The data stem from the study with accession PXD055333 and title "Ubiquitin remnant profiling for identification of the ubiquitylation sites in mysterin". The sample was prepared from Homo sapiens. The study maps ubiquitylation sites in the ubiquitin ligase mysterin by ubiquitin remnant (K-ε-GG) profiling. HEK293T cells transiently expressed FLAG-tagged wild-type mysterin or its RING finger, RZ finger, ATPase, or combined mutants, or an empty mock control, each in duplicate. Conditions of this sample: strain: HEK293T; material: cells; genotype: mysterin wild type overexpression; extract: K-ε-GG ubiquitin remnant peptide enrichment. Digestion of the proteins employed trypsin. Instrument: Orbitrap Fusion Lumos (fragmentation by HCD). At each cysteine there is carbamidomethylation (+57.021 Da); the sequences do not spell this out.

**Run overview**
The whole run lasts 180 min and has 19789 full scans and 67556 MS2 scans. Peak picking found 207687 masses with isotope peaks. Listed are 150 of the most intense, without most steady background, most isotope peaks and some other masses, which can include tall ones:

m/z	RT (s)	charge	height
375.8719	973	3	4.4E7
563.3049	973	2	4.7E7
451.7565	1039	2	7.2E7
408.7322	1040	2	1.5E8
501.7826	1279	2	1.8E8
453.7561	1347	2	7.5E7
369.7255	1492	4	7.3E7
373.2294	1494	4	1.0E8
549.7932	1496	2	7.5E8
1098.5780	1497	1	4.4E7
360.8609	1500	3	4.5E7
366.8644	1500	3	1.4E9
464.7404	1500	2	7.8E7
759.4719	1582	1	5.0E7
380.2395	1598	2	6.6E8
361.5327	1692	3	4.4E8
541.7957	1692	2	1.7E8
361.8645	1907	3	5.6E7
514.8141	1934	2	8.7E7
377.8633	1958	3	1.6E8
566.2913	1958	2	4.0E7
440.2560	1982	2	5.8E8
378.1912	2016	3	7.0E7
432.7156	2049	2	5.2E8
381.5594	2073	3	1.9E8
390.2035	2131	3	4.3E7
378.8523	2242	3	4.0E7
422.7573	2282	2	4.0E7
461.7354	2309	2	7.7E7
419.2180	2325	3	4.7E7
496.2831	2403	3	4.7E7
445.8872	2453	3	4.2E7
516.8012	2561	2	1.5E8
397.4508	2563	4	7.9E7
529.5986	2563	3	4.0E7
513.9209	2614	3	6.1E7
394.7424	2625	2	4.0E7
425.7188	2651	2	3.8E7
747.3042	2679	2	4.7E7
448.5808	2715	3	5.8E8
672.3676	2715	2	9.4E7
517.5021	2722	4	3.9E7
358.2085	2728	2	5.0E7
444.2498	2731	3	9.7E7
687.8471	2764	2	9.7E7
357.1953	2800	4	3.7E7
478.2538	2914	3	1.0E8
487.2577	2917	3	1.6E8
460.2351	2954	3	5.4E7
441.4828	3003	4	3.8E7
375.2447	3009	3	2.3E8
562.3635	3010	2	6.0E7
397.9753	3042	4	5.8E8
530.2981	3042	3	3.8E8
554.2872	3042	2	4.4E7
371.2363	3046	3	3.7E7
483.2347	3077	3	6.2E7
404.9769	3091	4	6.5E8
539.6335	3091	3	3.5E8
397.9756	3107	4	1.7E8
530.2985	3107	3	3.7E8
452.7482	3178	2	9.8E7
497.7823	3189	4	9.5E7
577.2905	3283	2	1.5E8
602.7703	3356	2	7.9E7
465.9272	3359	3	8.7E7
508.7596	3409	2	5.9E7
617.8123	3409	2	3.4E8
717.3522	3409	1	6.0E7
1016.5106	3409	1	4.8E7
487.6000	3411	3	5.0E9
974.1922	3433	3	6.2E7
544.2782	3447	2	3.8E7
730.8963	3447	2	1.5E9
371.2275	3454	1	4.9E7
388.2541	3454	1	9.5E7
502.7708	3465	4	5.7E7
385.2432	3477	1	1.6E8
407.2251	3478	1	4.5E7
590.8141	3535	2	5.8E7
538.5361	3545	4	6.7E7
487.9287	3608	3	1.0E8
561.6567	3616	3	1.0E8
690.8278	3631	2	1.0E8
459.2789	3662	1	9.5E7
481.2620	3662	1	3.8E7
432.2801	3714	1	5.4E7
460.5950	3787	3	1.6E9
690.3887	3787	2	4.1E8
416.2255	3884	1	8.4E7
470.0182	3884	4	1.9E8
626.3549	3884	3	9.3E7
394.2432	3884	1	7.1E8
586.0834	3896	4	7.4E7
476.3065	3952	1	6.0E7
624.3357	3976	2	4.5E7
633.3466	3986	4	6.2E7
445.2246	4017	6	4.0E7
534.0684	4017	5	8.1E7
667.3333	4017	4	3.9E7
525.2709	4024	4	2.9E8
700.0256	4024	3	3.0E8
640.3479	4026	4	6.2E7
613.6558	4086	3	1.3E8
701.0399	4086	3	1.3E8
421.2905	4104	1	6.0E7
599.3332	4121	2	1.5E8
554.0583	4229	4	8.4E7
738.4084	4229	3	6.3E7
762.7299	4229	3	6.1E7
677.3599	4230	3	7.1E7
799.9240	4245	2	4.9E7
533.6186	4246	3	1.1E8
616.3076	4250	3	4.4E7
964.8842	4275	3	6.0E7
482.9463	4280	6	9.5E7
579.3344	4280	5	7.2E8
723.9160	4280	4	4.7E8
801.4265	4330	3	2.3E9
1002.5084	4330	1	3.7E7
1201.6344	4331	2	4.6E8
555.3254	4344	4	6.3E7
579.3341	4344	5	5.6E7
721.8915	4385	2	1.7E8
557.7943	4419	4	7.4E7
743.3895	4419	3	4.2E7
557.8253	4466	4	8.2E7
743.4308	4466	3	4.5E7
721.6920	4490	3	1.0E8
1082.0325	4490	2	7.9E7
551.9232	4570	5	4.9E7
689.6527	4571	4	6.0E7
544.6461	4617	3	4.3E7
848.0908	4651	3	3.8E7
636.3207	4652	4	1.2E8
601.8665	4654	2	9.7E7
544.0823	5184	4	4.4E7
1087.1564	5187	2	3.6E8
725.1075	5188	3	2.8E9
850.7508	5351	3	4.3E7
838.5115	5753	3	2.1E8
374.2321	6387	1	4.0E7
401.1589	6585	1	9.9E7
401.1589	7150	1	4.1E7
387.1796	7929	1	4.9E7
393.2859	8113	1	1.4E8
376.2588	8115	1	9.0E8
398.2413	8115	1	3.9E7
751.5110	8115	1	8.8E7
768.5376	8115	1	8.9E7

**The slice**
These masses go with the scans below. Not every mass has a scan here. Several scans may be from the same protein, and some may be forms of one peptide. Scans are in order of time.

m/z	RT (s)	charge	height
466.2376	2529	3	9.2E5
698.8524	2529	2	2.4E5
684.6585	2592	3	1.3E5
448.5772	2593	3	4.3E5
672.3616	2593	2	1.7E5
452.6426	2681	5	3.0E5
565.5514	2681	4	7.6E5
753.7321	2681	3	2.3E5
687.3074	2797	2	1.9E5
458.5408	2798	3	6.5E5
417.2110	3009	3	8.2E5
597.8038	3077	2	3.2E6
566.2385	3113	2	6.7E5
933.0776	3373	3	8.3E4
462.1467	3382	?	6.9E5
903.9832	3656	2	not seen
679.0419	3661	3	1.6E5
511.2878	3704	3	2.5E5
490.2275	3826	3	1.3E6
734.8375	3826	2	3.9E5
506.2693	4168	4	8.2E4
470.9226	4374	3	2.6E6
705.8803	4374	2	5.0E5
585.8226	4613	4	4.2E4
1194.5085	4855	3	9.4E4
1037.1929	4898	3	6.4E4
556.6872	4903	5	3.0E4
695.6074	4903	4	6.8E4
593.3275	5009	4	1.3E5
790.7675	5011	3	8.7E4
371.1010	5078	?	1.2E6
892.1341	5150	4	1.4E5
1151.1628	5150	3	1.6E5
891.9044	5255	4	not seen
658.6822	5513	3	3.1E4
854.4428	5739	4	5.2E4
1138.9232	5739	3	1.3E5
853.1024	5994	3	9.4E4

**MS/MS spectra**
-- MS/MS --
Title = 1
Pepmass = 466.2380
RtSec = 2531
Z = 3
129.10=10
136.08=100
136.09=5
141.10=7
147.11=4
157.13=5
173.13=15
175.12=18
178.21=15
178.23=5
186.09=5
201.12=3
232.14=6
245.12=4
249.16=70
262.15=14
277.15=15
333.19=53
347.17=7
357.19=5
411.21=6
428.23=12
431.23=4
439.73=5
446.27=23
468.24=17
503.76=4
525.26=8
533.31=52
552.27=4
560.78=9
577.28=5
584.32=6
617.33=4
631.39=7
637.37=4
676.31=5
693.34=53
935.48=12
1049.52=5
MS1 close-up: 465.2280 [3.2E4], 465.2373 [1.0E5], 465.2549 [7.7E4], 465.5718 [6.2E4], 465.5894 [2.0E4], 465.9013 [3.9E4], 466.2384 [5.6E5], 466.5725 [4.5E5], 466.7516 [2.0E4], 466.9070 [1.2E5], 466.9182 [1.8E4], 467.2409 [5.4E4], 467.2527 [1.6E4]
Proposed peptide: YLANK(gg)CSIASR (0.99)
Source protein: Nucleolar protein 56 (NOP56, O00567)
Labelled peaks: 175.12 is y1; 262.15 is y2; 333.19 is y3; 446.27 is y4; 533.31 is y5; 693.34 is y6; 347.17 is y6²⁺; 935.48 is y7; 468.24 is y7²⁺; 1049.52 is y8; 525.26 is y8²⁺; 560.78 is y9²⁺; 617.33 is y10²⁺; 277.15 is b2; 245.12 is y2-NH3; 676.31 is y6-NH3; 552.27 is y9-NH3²⁺; 249.16 is a2; 173.13 is int SI-CO; 186.09 is int AN; 201.12 is int SI; 357.19 is int NK(gg); 428.23 is int ANK(gg); 136.08 is immonium Y

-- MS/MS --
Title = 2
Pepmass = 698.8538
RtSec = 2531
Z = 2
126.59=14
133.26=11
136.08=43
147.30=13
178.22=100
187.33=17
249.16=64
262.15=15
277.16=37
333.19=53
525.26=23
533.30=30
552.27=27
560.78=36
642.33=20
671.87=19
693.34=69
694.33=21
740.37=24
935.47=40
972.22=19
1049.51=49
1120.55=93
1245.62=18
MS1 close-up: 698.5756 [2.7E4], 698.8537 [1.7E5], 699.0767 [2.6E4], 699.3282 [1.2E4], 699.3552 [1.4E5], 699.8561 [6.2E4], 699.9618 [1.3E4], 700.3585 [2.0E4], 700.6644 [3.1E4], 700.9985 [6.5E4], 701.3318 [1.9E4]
Same neutral mass as scan 1, in a different charge state and at about the same time. Shared peaks include scan 1's y2, y3, y5, y6, y7, y8, y8²⁺ and y9²⁺.
Proposed peptide: YLANK(gg)CSIASR (0.99)
Source protein: Nucleolar protein 56 (NOP56, O00567)
Labelled peaks: 262.15 is y2; 333.19 is y3; 533.30 is y5; 693.34 is y6; 935.47 is y7; 1049.51 is y8; 525.26 is y8²⁺; 1120.55 is y9; 560.78 is y9²⁺; 277.16 is b2; 249.16 is a2; 136.08 is immonium Y

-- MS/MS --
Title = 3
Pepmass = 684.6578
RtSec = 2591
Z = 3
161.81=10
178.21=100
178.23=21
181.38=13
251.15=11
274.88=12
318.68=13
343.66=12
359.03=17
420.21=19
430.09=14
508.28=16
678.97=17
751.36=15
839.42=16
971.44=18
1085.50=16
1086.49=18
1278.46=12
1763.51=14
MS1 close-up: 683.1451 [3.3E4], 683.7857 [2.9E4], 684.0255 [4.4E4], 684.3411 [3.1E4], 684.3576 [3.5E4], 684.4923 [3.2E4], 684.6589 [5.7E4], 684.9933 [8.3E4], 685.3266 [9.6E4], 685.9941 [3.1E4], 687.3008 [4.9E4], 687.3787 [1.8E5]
Proposed peptide: HLSK(gg)MQQNGYENPTYK (0.90)
Source protein: Amyloid-beta precursor protein (APP, P05067)
Labelled peaks: 508.28 is y4; 751.36 is y6; 971.44 is y8; 1085.50 is y9; 251.15 is b2; 839.42 is b6; 420.21 is b6²⁺; 678.97 is precursor-NH3³⁺

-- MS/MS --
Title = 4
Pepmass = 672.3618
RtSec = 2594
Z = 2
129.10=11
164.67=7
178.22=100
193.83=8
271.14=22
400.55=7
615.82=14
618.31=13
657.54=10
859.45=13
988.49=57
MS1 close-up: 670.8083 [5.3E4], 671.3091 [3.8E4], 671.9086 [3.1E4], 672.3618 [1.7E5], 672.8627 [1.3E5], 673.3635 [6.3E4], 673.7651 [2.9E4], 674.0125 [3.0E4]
Proposed peptide: LK(gg)ELQNEVEK (0.90)
Source protein: Polyadenylate-binding protein 2 (PABPN1, Q86U42) (or a close relative)
Labelled peaks: 618.31 is y5; 859.45 is y7; 988.49 is y8; 615.82 is y9²⁺; 129.10 is y1-H2O

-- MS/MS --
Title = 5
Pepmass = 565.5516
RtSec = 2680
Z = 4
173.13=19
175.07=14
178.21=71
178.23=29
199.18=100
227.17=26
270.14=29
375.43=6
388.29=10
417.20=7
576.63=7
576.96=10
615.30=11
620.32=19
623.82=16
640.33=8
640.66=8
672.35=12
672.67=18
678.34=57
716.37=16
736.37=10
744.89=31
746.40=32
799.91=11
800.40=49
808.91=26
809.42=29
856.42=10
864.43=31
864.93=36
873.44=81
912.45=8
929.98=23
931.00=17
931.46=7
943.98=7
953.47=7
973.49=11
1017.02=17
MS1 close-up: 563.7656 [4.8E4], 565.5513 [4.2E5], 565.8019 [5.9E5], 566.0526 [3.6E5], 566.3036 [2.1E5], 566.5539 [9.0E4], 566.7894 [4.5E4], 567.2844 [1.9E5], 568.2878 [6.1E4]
Proposed peptide: IISSIEQK(gg)EENKGGEDKLK (0.95); IISSIEQKEENK(gg)GGEDKLK (0.05)
Positional isomers that this scan does not fully resolve.
Source protein: 14-3-3 protein epsilon (YWHAE, P62258)
Labelled peaks (first sequence): 388.29 is y3; 746.40 is y7; 623.82 is y11²⁺; 744.89 is y12²⁺; 808.91 is y13²⁺; 873.44 is y14²⁺; 929.98 is y15²⁺; 620.32 is y15³⁺; 973.49 is y16²⁺; 1017.02 is y17²⁺; 678.34 is y17³⁺; 227.17 is b2; 672.35 is y6-NH3; 615.30 is y11-NH3²⁺; 736.37 is y12-NH3²⁺; 799.91 is y13-H2O²⁺; 800.40 is y13-NH3²⁺; 864.43 is y14-H2O²⁺; 864.93 is y14-NH3²⁺; 199.18 is a2; 175.07 is int SS; 417.20 is int SSIE; 809.42 is y13²⁺+i

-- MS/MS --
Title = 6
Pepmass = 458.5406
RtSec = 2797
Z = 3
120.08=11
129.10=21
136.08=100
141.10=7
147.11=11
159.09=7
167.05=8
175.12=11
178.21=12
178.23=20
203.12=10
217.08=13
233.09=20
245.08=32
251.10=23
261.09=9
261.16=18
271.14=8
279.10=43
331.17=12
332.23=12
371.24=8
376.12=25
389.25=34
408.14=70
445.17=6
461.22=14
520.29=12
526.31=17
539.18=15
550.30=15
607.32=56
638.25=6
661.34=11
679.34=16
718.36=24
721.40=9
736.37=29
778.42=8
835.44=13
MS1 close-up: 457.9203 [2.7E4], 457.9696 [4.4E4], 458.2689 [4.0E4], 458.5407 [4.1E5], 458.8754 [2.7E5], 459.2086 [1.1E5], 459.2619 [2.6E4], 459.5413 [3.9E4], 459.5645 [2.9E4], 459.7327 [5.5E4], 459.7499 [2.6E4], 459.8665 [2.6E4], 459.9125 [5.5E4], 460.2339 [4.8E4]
Proposed peptide: YDEMVESMK(gg)K (0.95)
Source protein: 14-3-3 protein epsilon (YWHAE, P62258)
Labelled peaks: 147.11 is y1; 389.25 is y2; 520.29 is y3; 607.32 is y4; 736.37 is y5; 835.44 is y6; 279.10 is b2; 408.14 is b3; 539.18 is b4; 638.25 is b5; 129.10 is y1-H2O; 371.24 is y2-H2O; 718.36 is y5-H2O; 261.09 is b2-H2O; 251.10 is a2; 217.08 is int ES; 245.08 is int DE; 376.12 is int DEM; 461.22 is int SMK(gg); 136.08 is immonium Y

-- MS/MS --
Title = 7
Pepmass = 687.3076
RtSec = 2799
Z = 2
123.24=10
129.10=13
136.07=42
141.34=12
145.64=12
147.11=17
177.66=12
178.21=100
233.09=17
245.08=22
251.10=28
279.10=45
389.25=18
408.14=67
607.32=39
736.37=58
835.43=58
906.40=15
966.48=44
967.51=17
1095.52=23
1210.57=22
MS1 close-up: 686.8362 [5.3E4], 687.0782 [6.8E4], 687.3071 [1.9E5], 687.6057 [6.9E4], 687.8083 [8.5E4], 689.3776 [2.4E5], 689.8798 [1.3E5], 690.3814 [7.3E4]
The same neutral mass as scan 6, at another charge and at about the same time. Shared peaks include scan 6's b2, b3, y1, y2, y4, y5 and y6.
Proposed peptide: YDEMVESMK(gg)K (0.98)
Source protein: 14-3-3 protein epsilon (YWHAE, P62258)
Labelled peaks: 147.11 is y1; 389.25 is y2; 607.32 is y4; 736.37 is y5; 835.43 is y6; 966.48 is y7; 1095.52 is y8; 1210.57 is y9; 279.10 is b2; 408.14 is b3; 129.10 is y1-H2O; 251.10 is a2; 245.08 is int DE; 136.07 is immonium Y

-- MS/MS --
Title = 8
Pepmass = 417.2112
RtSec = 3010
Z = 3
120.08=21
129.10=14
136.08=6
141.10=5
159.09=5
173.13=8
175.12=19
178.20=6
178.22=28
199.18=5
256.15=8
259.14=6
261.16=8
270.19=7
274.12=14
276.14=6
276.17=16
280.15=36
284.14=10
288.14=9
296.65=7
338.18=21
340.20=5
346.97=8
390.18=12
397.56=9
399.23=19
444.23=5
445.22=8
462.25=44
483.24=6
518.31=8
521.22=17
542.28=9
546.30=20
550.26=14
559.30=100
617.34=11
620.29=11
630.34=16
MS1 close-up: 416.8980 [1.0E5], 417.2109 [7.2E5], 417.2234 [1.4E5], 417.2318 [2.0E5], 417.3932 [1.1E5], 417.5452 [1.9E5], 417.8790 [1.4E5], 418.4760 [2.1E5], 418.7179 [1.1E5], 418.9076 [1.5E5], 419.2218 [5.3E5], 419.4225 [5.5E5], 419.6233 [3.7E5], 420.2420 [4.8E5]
Proposed peptide: unknown

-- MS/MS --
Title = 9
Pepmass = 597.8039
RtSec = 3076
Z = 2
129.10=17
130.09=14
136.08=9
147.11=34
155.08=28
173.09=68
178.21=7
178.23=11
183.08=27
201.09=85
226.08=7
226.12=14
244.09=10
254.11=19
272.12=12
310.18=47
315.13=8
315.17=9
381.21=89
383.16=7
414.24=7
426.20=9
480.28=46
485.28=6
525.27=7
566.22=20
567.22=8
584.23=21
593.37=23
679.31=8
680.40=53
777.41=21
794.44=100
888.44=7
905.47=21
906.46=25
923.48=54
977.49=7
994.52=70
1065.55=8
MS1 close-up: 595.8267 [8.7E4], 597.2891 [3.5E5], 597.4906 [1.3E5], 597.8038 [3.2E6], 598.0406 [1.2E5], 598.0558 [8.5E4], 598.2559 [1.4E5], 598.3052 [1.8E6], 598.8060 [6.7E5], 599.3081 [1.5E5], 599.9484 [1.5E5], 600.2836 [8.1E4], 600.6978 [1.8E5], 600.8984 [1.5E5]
Proposed peptide: EAAENSLVAYK (0.99)
Source protein: 14-3-3 protein epsilon (YWHAE, P62258)
Labelled peaks: 147.11 is y1; 310.18 is y2; 381.21 is y3; 480.28 is y4; 593.37 is y5; 680.40 is y6; 794.44 is y7; 923.48 is y8; 994.52 is y9; 1065.55 is y10; 201.09 is b2; 272.12 is b3; 129.10 is y1-H2O; 130.09 is y1-NH3; 777.41 is y7-NH3; 905.47 is y8-H2O; 906.46 is y8-NH3; 977.49 is y9-NH3; 183.08 is b2-H2O; 254.11 is b3-H2O; 383.16 is b4-H2O; 584.23 is b6-H2O; 173.09 is a2; 226.08 is int EN-H2O; 244.09 is int EN; 315.13 is int AEN; 315.17 is int NSL; 414.24 is int NSLV; 136.08 is immonium Y

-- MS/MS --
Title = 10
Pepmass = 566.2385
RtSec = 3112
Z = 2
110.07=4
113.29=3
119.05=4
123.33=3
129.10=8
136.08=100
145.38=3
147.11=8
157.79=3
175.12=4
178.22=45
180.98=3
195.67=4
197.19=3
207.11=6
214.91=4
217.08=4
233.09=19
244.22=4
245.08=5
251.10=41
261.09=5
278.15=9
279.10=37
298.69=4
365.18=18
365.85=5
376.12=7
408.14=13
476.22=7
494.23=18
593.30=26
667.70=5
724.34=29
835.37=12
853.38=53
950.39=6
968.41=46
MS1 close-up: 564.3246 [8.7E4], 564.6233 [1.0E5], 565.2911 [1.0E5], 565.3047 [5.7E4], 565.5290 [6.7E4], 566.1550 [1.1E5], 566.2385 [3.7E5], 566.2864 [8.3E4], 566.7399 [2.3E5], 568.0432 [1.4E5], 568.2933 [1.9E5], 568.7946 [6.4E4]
Against scan 6, the neutral mass is about 242.14 Da lighter. Recurring here: scan 6's b2, b3 and y1. Shifted by that mass: that scan's y3 to 278.15 (y2 here), y4 to 365.18 (y3 here), y5 to 494.23 (y4 here), y6 to 593.30 (y5 here).
Proposed peptide: YDEMVESMK (0.99)
Source protein: 14-3-3 protein epsilon (YWHAE, P62258)
Labelled peaks: 147.11 is y1; 278.15 is y2; 365.18 is y3; 494.23 is y4; 593.30 is y5; 724.34 is y6; 853.38 is y7; 968.41 is y8; 279.10 is b2; 408.14 is b3; 129.10 is y1-H2O; 476.22 is y4-H2O; 835.37 is y7-H2O; 950.39 is y8-H2O; 261.09 is b2-H2O; 251.10 is a2; 217.08 is int ES; 245.08 is int DE; 376.12 is int DEM; 136.08 is immonium Y

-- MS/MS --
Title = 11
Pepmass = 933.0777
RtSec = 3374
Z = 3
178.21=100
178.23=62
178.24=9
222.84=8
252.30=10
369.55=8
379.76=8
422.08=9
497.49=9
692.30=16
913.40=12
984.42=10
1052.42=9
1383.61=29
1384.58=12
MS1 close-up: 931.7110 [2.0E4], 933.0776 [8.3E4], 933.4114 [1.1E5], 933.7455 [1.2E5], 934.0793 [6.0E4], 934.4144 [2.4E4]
Proposed peptide: WSAEASGK(gg)PSPSDPGSGTATMMNSSSR (0.60)
Source protein: Transport and Golgi organization protein 1 homolog (MIA3, Q5JRA6), if the peptide is right
Labelled peaks: 913.40 is y8; 984.42 is y9; 1383.61 is y14; 692.30 is y14²⁺

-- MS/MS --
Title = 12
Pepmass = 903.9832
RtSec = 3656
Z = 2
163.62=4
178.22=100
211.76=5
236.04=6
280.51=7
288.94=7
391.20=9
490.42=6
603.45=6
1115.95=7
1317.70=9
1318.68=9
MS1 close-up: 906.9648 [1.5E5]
Proposed peptide: VYQVTEQQISEK(gg)LK (0.55)
Source protein: Transport and Golgi organization protein 1 homolog (MIA3, Q5JRA6), if the peptide is right
Labelled peaks: 1317.70 is y10; 391.20 is b3

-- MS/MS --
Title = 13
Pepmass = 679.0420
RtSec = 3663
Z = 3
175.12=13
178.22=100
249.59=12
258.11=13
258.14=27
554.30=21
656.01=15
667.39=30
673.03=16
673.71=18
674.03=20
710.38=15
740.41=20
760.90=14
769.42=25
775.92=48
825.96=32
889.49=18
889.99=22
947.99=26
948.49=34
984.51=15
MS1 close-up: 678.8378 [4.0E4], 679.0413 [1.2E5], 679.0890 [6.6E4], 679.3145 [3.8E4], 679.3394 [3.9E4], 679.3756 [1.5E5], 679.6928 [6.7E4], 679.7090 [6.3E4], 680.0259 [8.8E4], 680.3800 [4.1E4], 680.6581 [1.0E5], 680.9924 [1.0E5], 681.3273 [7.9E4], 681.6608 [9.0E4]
Proposed peptide: not identified

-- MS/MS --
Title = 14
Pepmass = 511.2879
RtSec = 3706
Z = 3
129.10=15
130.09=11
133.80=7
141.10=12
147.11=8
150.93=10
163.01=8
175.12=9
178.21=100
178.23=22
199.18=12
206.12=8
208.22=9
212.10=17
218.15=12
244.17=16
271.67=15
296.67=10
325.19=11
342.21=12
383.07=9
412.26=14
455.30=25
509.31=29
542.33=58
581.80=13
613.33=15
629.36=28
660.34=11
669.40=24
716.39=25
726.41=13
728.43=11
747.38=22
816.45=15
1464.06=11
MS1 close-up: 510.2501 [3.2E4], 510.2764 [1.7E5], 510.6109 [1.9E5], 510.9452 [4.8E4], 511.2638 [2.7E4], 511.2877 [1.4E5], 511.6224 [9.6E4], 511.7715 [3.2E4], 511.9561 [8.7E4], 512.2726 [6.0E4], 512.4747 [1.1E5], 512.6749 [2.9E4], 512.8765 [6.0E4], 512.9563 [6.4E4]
Proposed peptide: K(gg)VIVDFSSPNIAK (0.99)
Source protein: Arginine--tRNA ligase, cytoplasmic (RARS1, P54136)
Labelled peaks: 147.11 is y1; 218.15 is y2; 542.33 is y5; 271.67 is y5²⁺; 629.36 is y6; 716.39 is y7; 342.21 is b2; 455.30 is b3; 669.40 is b5; 816.45 is b6; 129.10 is y1-H2O; 130.09 is y1-NH3; 325.19 is b2-NH3

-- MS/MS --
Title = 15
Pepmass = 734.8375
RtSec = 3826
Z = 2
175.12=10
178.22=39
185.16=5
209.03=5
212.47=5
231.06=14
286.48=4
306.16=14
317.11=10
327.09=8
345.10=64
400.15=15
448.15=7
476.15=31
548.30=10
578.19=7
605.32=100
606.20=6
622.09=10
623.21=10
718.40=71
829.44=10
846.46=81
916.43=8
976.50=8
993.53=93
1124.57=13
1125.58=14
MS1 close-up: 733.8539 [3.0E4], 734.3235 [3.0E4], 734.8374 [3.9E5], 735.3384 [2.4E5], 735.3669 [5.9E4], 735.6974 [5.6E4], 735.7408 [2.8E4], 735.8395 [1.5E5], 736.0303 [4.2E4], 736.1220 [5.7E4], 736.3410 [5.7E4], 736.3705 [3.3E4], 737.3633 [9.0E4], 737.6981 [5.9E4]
Proposed peptide: DDNMFQIGK(gg)MR (0.99)
Source protein: Activated RNA polymerase II transcriptional coactivator p15 (SUB1, P53999)
Labelled peaks: 175.12 is y1; 306.16 is y2; 548.30 is y3; 605.32 is y4; 718.40 is y5; 846.46 is y6; 993.53 is y7; 1124.57 is y8; 231.06 is b2; 345.10 is b3; 476.15 is b4; 623.21 is b5; 829.44 is y6-NH3; 976.50 is y7-NH3; 327.09 is b3-H2O; 317.11 is a3; 448.15 is a4; 1125.58 is y8+i

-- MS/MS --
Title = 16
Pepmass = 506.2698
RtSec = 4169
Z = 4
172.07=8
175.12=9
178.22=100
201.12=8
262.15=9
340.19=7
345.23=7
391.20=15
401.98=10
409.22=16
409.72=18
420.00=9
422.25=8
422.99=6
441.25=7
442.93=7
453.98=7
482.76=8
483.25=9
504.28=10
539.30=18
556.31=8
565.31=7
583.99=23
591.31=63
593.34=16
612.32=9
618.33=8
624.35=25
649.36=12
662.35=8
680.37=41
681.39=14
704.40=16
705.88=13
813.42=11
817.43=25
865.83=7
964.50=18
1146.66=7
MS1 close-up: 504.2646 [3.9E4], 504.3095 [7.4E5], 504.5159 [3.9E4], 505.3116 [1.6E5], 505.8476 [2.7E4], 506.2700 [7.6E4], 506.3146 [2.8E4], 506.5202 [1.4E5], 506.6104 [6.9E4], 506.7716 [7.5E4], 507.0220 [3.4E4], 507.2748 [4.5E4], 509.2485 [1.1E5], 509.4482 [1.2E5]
Proposed peptide: GNTPK(gg)YGLIFHSTFIGR (0.99)
Source protein: Nucleolar protein 56 (NOP56, O00567)
Labelled peaks: 175.12 is y1; 345.23 is y3; 593.34 is y5; 680.37 is y6; 817.43 is y7; 409.22 is y7²⁺; 964.50 is y8; 482.76 is y8²⁺; 539.30 is y9²⁺; 624.35 is y11²⁺; 705.88 is y12²⁺; 583.99 is y14³⁺; 172.07 is b2; 662.35 is y6-H2O; 441.25 is int TPK(gg)

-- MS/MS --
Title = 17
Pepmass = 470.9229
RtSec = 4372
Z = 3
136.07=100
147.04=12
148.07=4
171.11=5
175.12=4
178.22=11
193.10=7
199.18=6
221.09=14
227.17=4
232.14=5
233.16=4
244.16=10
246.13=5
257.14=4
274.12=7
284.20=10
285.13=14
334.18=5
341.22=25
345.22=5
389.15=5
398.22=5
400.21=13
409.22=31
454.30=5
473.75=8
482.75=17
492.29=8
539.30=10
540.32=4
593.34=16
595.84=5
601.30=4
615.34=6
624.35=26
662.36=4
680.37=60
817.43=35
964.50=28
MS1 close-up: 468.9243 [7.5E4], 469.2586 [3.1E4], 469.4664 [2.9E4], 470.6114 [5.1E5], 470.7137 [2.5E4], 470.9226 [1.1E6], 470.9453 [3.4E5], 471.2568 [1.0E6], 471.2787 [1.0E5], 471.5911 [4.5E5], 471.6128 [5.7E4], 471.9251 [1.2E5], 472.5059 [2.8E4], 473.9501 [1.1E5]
Against scan 16, this peptide measures about 611.30 Da lighter. Recurring here: that scan's y5, y6, y7, y7²⁺, y8, y8²⁺, y9²⁺ and y11²⁺.
Proposed peptide: YGLIFHSTFIGR (0.99)
Source protein: Nucleolar protein 56 (NOP56, O00567)
Labelled peaks: 175.12 is y1; 232.14 is y2; 345.22 is y3; 492.29 is y4; 593.34 is y5; 680.37 is y6; 817.43 is y7; 409.22 is y7²⁺; 964.50 is y8; 482.75 is y8²⁺; 539.30 is y9²⁺; 595.84 is y10²⁺; 624.35 is y11²⁺; 221.09 is b2; 334.18 is b3; 662.36 is y6-H2O; 400.21 is y7-H2O²⁺; 473.75 is y8-H2O²⁺; 615.34 is y11-H2O²⁺; 193.10 is a2; 171.11 is int GL; 199.18 is int LI-CO; 227.17 is int LI; 257.14 is int FH-CO; 284.20 is int GLI; 285.13 is int FH; 398.22 is int IFH; 136.07 is immonium Y

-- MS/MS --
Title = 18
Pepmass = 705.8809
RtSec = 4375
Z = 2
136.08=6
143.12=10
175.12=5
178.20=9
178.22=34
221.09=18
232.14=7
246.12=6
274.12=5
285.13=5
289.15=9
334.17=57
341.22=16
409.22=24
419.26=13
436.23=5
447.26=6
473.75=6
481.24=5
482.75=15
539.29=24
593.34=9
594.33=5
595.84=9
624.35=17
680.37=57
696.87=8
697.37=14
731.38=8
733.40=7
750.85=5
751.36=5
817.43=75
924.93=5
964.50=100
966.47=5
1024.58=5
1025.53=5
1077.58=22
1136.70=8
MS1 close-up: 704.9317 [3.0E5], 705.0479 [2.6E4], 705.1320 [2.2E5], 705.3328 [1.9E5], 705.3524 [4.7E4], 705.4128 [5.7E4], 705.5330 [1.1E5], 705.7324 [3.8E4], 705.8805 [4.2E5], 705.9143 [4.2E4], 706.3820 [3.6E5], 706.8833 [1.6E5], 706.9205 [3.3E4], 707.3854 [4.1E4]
Same neutral mass as scan 17, at another charge and at about the same time. The peaks in common include scan 17's y6, y7, y7²⁺, y8, y8²⁺, y9²⁺, y10²⁺ and y11²⁺.
Proposed peptide: YGLIFHSTFIGR (0.99)
Source protein: Nucleolar protein 56 (NOP56, O00567)
Labelled peaks: 175.12 is y1; 232.14 is y2; 593.34 is y5; 680.37 is y6; 817.43 is y7; 409.22 is y7²⁺; 964.50 is y8; 482.75 is y8²⁺; 1077.58 is y9; 539.29 is y9²⁺; 595.84 is y10²⁺; 624.35 is y11²⁺; 221.09 is b2; 334.17 is b3; 447.26 is b4; 594.33 is b5; 731.38 is b6; 473.75 is y8-H2O²⁺; 419.26 is a4; 696.87 is precursor-H2O²⁺; 697.37 is precursor-NH3²⁺; 285.13 is int FH; 136.08 is immonium Y

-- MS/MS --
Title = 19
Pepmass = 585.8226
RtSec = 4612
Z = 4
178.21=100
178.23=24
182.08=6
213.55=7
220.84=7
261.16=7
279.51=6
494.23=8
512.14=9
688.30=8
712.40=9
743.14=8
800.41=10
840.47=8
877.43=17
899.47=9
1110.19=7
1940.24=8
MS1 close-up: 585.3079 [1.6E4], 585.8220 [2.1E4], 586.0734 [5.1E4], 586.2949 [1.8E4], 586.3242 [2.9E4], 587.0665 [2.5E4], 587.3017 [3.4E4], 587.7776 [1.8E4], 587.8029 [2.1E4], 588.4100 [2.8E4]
Proposed peptide: ELNHPNIVK(gg)LLDVIHTENK (0.60)
Source protein: Cyclin-dependent kinase 2 (CDK2, P24941), if the peptide is right
Labelled peaks: 261.16 is y2; 840.47 is y7; 712.40 is y11²⁺; 494.23 is b4; 688.30 is b6-NH3; 800.41 is b7-H2O; 899.47 is b8-H2O

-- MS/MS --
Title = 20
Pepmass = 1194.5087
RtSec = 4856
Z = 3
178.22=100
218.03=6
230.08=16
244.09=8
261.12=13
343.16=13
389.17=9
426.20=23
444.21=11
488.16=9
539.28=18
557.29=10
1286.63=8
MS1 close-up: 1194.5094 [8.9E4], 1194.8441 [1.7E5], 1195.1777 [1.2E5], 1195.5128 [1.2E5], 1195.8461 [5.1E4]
Proposed peptide: DNLTLWTSDM(ox)QGDGEEQNK(gg)EALQDVEDENQ (0.60)
Source protein: 14-3-3 protein epsilon (YWHAE, P62258), if the peptide is right
Labelled peaks: 261.12 is y2; 230.08 is b2; 343.16 is b3; 444.21 is b4; 557.29 is b5; 244.09 is y2-NH3; 488.16 is y4-NH3; 426.20 is b4-H2O; 539.28 is b5-H2O

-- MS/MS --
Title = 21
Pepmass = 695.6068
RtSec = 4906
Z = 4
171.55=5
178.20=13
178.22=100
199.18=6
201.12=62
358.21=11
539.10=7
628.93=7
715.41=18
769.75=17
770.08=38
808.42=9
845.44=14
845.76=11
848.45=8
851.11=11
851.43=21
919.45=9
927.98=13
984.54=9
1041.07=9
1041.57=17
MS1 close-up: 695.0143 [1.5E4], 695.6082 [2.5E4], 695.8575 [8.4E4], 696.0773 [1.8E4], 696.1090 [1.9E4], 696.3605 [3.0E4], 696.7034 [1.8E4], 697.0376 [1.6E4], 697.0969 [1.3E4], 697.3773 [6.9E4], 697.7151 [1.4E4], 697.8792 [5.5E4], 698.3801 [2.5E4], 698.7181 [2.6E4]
Proposed peptide: DIEDPELIIK(gg)HFHEAYPGSVVTR (0.90)
Source protein: Osmosensitive cation channel TMEM63C (TMEM63C, Q9P1W3)
Labelled peaks: 715.41 is y7; 358.21 is y7²⁺; 927.98 is y15²⁺; 984.54 is y16²⁺; 1041.07 is y17²⁺; 769.75 is y19³⁺; 851.11 is y21³⁺; 851.43 is b13²⁺; 201.12 is a2; 770.08 is y19³⁺+i; 1041.57 is y17²⁺+i

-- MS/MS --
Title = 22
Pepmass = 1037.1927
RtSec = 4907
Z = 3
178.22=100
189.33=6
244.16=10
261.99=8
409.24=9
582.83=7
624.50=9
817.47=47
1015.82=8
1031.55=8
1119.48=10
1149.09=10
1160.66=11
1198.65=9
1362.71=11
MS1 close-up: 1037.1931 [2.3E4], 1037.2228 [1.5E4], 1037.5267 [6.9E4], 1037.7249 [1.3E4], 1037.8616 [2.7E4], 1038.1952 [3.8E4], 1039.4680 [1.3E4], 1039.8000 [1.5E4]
Proposed peptide: EAAENSLVAYK(gg)AASDIAMTELPPTHPIR (0.60)
Source protein: 14-3-3 protein epsilon (YWHAE, P62258), if the peptide is right
Labelled peaks: 817.47 is y7; 409.24 is y7²⁺; 1160.66 is y10; 1362.71 is y12; 1031.55 is y18²⁺

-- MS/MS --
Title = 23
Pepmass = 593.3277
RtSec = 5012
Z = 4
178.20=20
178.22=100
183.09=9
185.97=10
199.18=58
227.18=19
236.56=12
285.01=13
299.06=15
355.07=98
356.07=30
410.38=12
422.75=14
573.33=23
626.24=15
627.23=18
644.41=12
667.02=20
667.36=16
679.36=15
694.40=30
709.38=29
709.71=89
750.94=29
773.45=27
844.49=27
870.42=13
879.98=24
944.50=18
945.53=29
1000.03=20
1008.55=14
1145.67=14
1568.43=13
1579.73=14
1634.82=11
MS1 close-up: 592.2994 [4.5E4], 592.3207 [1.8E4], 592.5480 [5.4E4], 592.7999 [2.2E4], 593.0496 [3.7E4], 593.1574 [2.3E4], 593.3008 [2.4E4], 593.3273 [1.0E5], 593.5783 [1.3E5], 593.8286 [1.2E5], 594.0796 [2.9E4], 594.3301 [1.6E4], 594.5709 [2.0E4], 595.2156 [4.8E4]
Proposed peptide: LLQQEEEIK(gg)SLTAEIDRLK (0.99)
Source protein: Arginine--tRNA ligase, cytoplasmic (RARS1, P54136)
Labelled peaks: 644.41 is y5; 773.45 is y6; 844.49 is y7; 422.75 is y7²⁺; 945.53 is y8; 1145.67 is y10; 573.33 is y10²⁺; 694.40 is y11²⁺; 750.94 is y12²⁺; 879.98 is y14²⁺; 944.50 is y15²⁺; 1008.55 is y16²⁺; 227.18 is b2; 870.42 is b7; 1000.03 is y16-NH3²⁺; 199.18 is a2

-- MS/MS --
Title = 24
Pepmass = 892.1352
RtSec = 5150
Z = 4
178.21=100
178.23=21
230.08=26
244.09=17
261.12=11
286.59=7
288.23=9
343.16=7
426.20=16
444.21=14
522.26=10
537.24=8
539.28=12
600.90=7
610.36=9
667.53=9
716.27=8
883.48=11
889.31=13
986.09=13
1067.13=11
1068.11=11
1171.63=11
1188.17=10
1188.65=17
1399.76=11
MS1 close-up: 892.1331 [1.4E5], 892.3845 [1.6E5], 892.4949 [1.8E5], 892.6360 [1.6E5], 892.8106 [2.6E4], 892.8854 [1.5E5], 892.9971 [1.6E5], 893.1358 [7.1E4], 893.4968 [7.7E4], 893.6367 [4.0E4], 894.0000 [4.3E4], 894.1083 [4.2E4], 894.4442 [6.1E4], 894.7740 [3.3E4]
Proposed peptide: DNLTLWTSDMQGDGEEQNK(gg)EALQDVEDENQ (0.60)
Source protein: 14-3-3 protein epsilon (YWHAE, P62258), if the peptide is right
Labelled peaks: 261.12 is y2; 230.08 is b2; 343.16 is b3; 444.21 is b4; 244.09 is y2-NH3; 716.27 is y6-NH3; 426.20 is b4-H2O; 539.28 is b5-H2O

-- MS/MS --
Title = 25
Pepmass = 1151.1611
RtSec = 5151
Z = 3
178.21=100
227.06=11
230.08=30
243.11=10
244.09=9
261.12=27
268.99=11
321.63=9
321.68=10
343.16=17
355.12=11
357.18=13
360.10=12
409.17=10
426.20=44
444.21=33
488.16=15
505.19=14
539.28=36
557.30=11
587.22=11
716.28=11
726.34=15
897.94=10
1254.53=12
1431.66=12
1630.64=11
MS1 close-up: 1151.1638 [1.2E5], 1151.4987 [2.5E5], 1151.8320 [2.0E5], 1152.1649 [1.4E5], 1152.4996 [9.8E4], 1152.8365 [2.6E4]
Proposed peptide: DNLTLWTSDMQGDGEEQNKEALQDVEDENQ (0.60)
Source protein: 14-3-3 protein epsilon (YWHAE, P62258), if the peptide is right
Labelled peaks: 261.12 is y2; 505.19 is y4; 230.08 is b2; 343.16 is b3; 444.21 is b4; 557.30 is b5; 244.09 is y2-NH3; 488.16 is y4-NH3; 716.28 is y6-NH3; 426.20 is b4-H2O; 539.28 is b5-H2O; 726.34 is b6-NH3; 357.18 is int LQD

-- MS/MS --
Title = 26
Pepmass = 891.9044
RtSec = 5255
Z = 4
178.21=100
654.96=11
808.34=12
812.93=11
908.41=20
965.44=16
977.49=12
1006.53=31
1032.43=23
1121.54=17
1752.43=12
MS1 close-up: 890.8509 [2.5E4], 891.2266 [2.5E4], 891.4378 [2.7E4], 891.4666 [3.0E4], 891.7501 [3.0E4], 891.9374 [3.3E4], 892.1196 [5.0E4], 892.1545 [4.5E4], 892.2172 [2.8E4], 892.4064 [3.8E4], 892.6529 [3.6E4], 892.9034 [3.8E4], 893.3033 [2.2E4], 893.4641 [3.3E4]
Proposed peptide: (ac)-M(ox)DDREDLVYQAK(gg)LAEQAERYDEMVESMK (0.55)
Source protein: 14-3-3 protein epsilon (YWHAE, P62258), if the peptide is right
Labelled peaks: 808.34 is y13²⁺; 908.41 is y15²⁺; 1121.54 is y18²⁺; 1032.43 is b8

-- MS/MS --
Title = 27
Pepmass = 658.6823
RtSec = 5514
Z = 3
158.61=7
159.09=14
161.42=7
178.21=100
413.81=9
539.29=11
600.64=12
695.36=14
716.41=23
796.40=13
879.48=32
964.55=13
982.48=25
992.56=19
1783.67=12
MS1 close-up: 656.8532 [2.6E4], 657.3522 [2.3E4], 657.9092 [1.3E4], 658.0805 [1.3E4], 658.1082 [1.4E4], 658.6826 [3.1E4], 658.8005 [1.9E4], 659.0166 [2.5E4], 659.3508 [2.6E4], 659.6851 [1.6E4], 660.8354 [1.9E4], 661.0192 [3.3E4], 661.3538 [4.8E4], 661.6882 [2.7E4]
Proposed peptide: RPVYSLYIWTFGVNMK (0.90)
Source protein: Phosphatidylserine decarboxylase proenzyme, mitochondrial (PISD, Q9UG56)
Labelled peaks: 695.36 is y6; 796.40 is y7; 982.48 is y8; 716.41 is b6; 879.48 is b7; 992.56 is b8; 539.29 is y9-H2O²⁺; 159.09 is immonium W

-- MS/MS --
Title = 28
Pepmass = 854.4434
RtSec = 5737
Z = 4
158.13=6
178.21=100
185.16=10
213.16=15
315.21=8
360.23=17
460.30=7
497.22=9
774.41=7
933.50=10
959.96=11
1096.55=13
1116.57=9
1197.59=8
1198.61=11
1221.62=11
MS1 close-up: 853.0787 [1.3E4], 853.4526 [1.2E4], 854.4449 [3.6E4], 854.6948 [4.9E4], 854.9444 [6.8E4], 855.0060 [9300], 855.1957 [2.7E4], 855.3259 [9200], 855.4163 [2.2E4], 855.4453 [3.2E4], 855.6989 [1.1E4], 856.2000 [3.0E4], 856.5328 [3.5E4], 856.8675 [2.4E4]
Proposed peptide: IVFVPGCSIPLTIVK(gg)SDGGYTYDTSDLAAIK (0.90)
Source protein: Arginine--tRNA ligase, cytoplasmic (RARS1, P54136)
Labelled peaks: 933.50 is y9; 1096.55 is y10; 1197.59 is y11; 959.96 is y17²⁺; 1116.57 is y20²⁺; 1221.62 is y22²⁺; 213.16 is b2; 360.23 is b3; 185.16 is a2

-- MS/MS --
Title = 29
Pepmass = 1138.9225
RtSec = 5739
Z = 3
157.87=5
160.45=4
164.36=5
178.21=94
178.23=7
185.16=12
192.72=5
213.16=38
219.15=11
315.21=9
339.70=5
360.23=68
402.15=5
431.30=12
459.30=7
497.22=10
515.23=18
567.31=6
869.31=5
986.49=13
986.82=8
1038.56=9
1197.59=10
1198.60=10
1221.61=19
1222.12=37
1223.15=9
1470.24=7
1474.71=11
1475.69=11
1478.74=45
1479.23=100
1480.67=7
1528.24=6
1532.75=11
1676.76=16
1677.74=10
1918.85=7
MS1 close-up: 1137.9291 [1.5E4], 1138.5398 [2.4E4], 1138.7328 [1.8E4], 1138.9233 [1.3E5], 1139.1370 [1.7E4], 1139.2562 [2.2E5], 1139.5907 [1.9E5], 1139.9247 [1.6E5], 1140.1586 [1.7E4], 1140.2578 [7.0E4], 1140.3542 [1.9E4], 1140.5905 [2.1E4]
Same neutral mass as scan 28, in a different charge state and at about the same time. Recurring here: that scan's b2, b3, y11 and y22²⁺.
Proposed peptide: IVFVPGCSIPLTIVK(gg)SDGGYTYDTSDLAAIK (0.55)
Source protein: Arginine--tRNA ligase, cytoplasmic (RARS1, P54136), if the peptide is right
Labelled peaks: 1197.59 is y11; 1474.71 is y14; 1676.76 is y16; 1221.61 is y22²⁺; 1478.74 is y27²⁺; 1528.24 is y28²⁺; 213.16 is b2; 360.23 is b3; 459.30 is b4; 1470.24 is y27-NH3²⁺; 185.16 is a2; 431.30 is a4; 402.15 is int PGCS; 515.23 is int PGCSI; 1198.60 is y11+i; 1222.12 is y22²⁺+i; 1479.23 is y27²⁺+i

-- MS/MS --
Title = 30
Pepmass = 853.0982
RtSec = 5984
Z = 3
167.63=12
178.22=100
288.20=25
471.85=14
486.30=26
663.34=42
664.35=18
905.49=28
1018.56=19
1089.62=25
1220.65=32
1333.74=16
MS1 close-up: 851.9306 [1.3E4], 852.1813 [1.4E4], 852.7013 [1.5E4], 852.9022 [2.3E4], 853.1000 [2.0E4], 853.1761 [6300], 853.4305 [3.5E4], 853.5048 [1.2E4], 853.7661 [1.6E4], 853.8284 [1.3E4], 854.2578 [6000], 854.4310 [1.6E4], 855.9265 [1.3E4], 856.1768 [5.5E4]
Proposed peptide: QTLFEDSFQQIMALK(gg)PYDLR (0.90)
Source protein: NEDD4-like E3 ubiquitin-protein ligase WWP1 (WWP1, Q9H0M0)
Labelled peaks: 288.20 is y2; 663.34 is y5; 905.49 is y6; 1018.56 is y7; 1089.62 is y8; 1220.65 is y9; 1333.74 is y10

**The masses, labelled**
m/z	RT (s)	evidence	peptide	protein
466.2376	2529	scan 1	YLANK(gg)CSIASR	NOP56
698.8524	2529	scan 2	YLANK(gg)CSIASR	NOP56
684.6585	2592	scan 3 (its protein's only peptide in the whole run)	HLSK(gg)MQQNGYENPTYK	APP (rests on one peptide)
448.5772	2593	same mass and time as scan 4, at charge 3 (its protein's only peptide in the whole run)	LK(gg)ELQNEVEK	PABPN1 (or a close relative) (rests on one peptide)
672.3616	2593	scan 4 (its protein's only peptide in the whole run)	LK(gg)ELQNEVEK	PABPN1 (or a close relative) (rests on one peptide)
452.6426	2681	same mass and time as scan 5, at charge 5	IISSIEQK(gg)EENKGGEDKLK (site uncertain)	YWHAE
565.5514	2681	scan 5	IISSIEQK(gg)EENKGGEDKLK (site uncertain)	YWHAE
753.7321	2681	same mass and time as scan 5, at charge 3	IISSIEQK(gg)EENKGGEDKLK (site uncertain)	YWHAE
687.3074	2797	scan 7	YDEMVESMK(gg)K	YWHAE
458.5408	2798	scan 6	YDEMVESMK(gg)K	YWHAE
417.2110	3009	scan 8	unlabelled	-
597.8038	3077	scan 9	EAAENSLVAYK	YWHAE
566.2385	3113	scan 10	YDEMVESMK	YWHAE
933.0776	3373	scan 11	WSAEASGK(gg)PSPSDPGSGTATMMNSSSR (uncertain)	MIA3, if the peptide is right
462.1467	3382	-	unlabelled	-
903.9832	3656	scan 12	VYQVTEQQISEK(gg)LK (uncertain)	MIA3, if the peptide is right
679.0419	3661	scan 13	unlabelled	-
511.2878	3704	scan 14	K(gg)VIVDFSSPNIAK	RARS1
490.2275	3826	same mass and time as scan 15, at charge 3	DDNMFQIGK(gg)MR	SUB1
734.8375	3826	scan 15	DDNMFQIGK(gg)MR	SUB1
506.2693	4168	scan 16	GNTPK(gg)YGLIFHSTFIGR	NOP56
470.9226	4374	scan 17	YGLIFHSTFIGR	NOP56
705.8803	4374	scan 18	YGLIFHSTFIGR	NOP56
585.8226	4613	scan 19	ELNHPNIVK(gg)LLDVIHTENK (uncertain)	CDK2, if the peptide is right
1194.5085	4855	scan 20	DNLTLWTSDM(ox)QGDGEEQNK(gg)EALQDVEDENQ (uncertain)	YWHAE, if the peptide is right
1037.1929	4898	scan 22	EAAENSLVAYK(gg)AASDIAMTELPPTHPIR (uncertain)	YWHAE, if the peptide is right
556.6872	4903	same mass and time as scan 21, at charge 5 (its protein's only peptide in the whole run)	DIEDPELIIK(gg)HFHEAYPGSVVTR	TMEM63C (rests on one peptide)
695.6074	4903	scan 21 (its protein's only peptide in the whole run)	DIEDPELIIK(gg)HFHEAYPGSVVTR	TMEM63C (rests on one peptide)
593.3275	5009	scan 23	LLQQEEEIK(gg)SLTAEIDRLK	RARS1
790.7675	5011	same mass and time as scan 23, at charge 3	LLQQEEEIK(gg)SLTAEIDRLK	RARS1
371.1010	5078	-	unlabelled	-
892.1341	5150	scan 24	DNLTLWTSDMQGDGEEQNK(gg)EALQDVEDENQ (uncertain)	YWHAE, if the peptide is right
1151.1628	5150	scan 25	DNLTLWTSDMQGDGEEQNKEALQDVEDENQ (uncertain)	YWHAE, if the peptide is right
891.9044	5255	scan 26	(ac)-M(ox)DDREDLVYQAK(gg)LAEQAERYDEMVESMK (uncertain)	YWHAE, if the peptide is right
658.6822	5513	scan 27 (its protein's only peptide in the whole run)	RPVYSLYIWTFGVNMK	PISD (rests on one peptide)
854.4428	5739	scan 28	IVFVPGCSIPLTIVK(gg)SDGGYTYDTSDLAAIK	RARS1
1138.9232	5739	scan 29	IVFVPGCSIPLTIVK(gg)SDGGYTYDTSDLAAIK (uncertain)	RARS1, if the peptide is right
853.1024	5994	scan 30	QTLFEDSFQQIMALK(gg)PYDLR	WWP1

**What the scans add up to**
- Scans 1, 2, 16, 17 and 18: 3 peptides of Nucleolar protein 56 (NOP56, O00567). These scans cover residues 343-359 and 371-381 of its 594 residues.
- Scans 5, 6, 7, 9 and 10: 4 peptides of 14-3-3 protein epsilon (YWHAE, P62258). These scans cover residues 20-29, 62-80 and 143-153 of its 255 residues. Scans 20, 22, 24, 25 and 26 may belong here too.
- Scans 14, 23 and 28: 3 peptides of Arginine--tRNA ligase, cytoplasmic (RARS1, P54136). These scans cover residues 12-30, 193-205 and 363-393 of its 660 residues. Scan 29 may belong here too.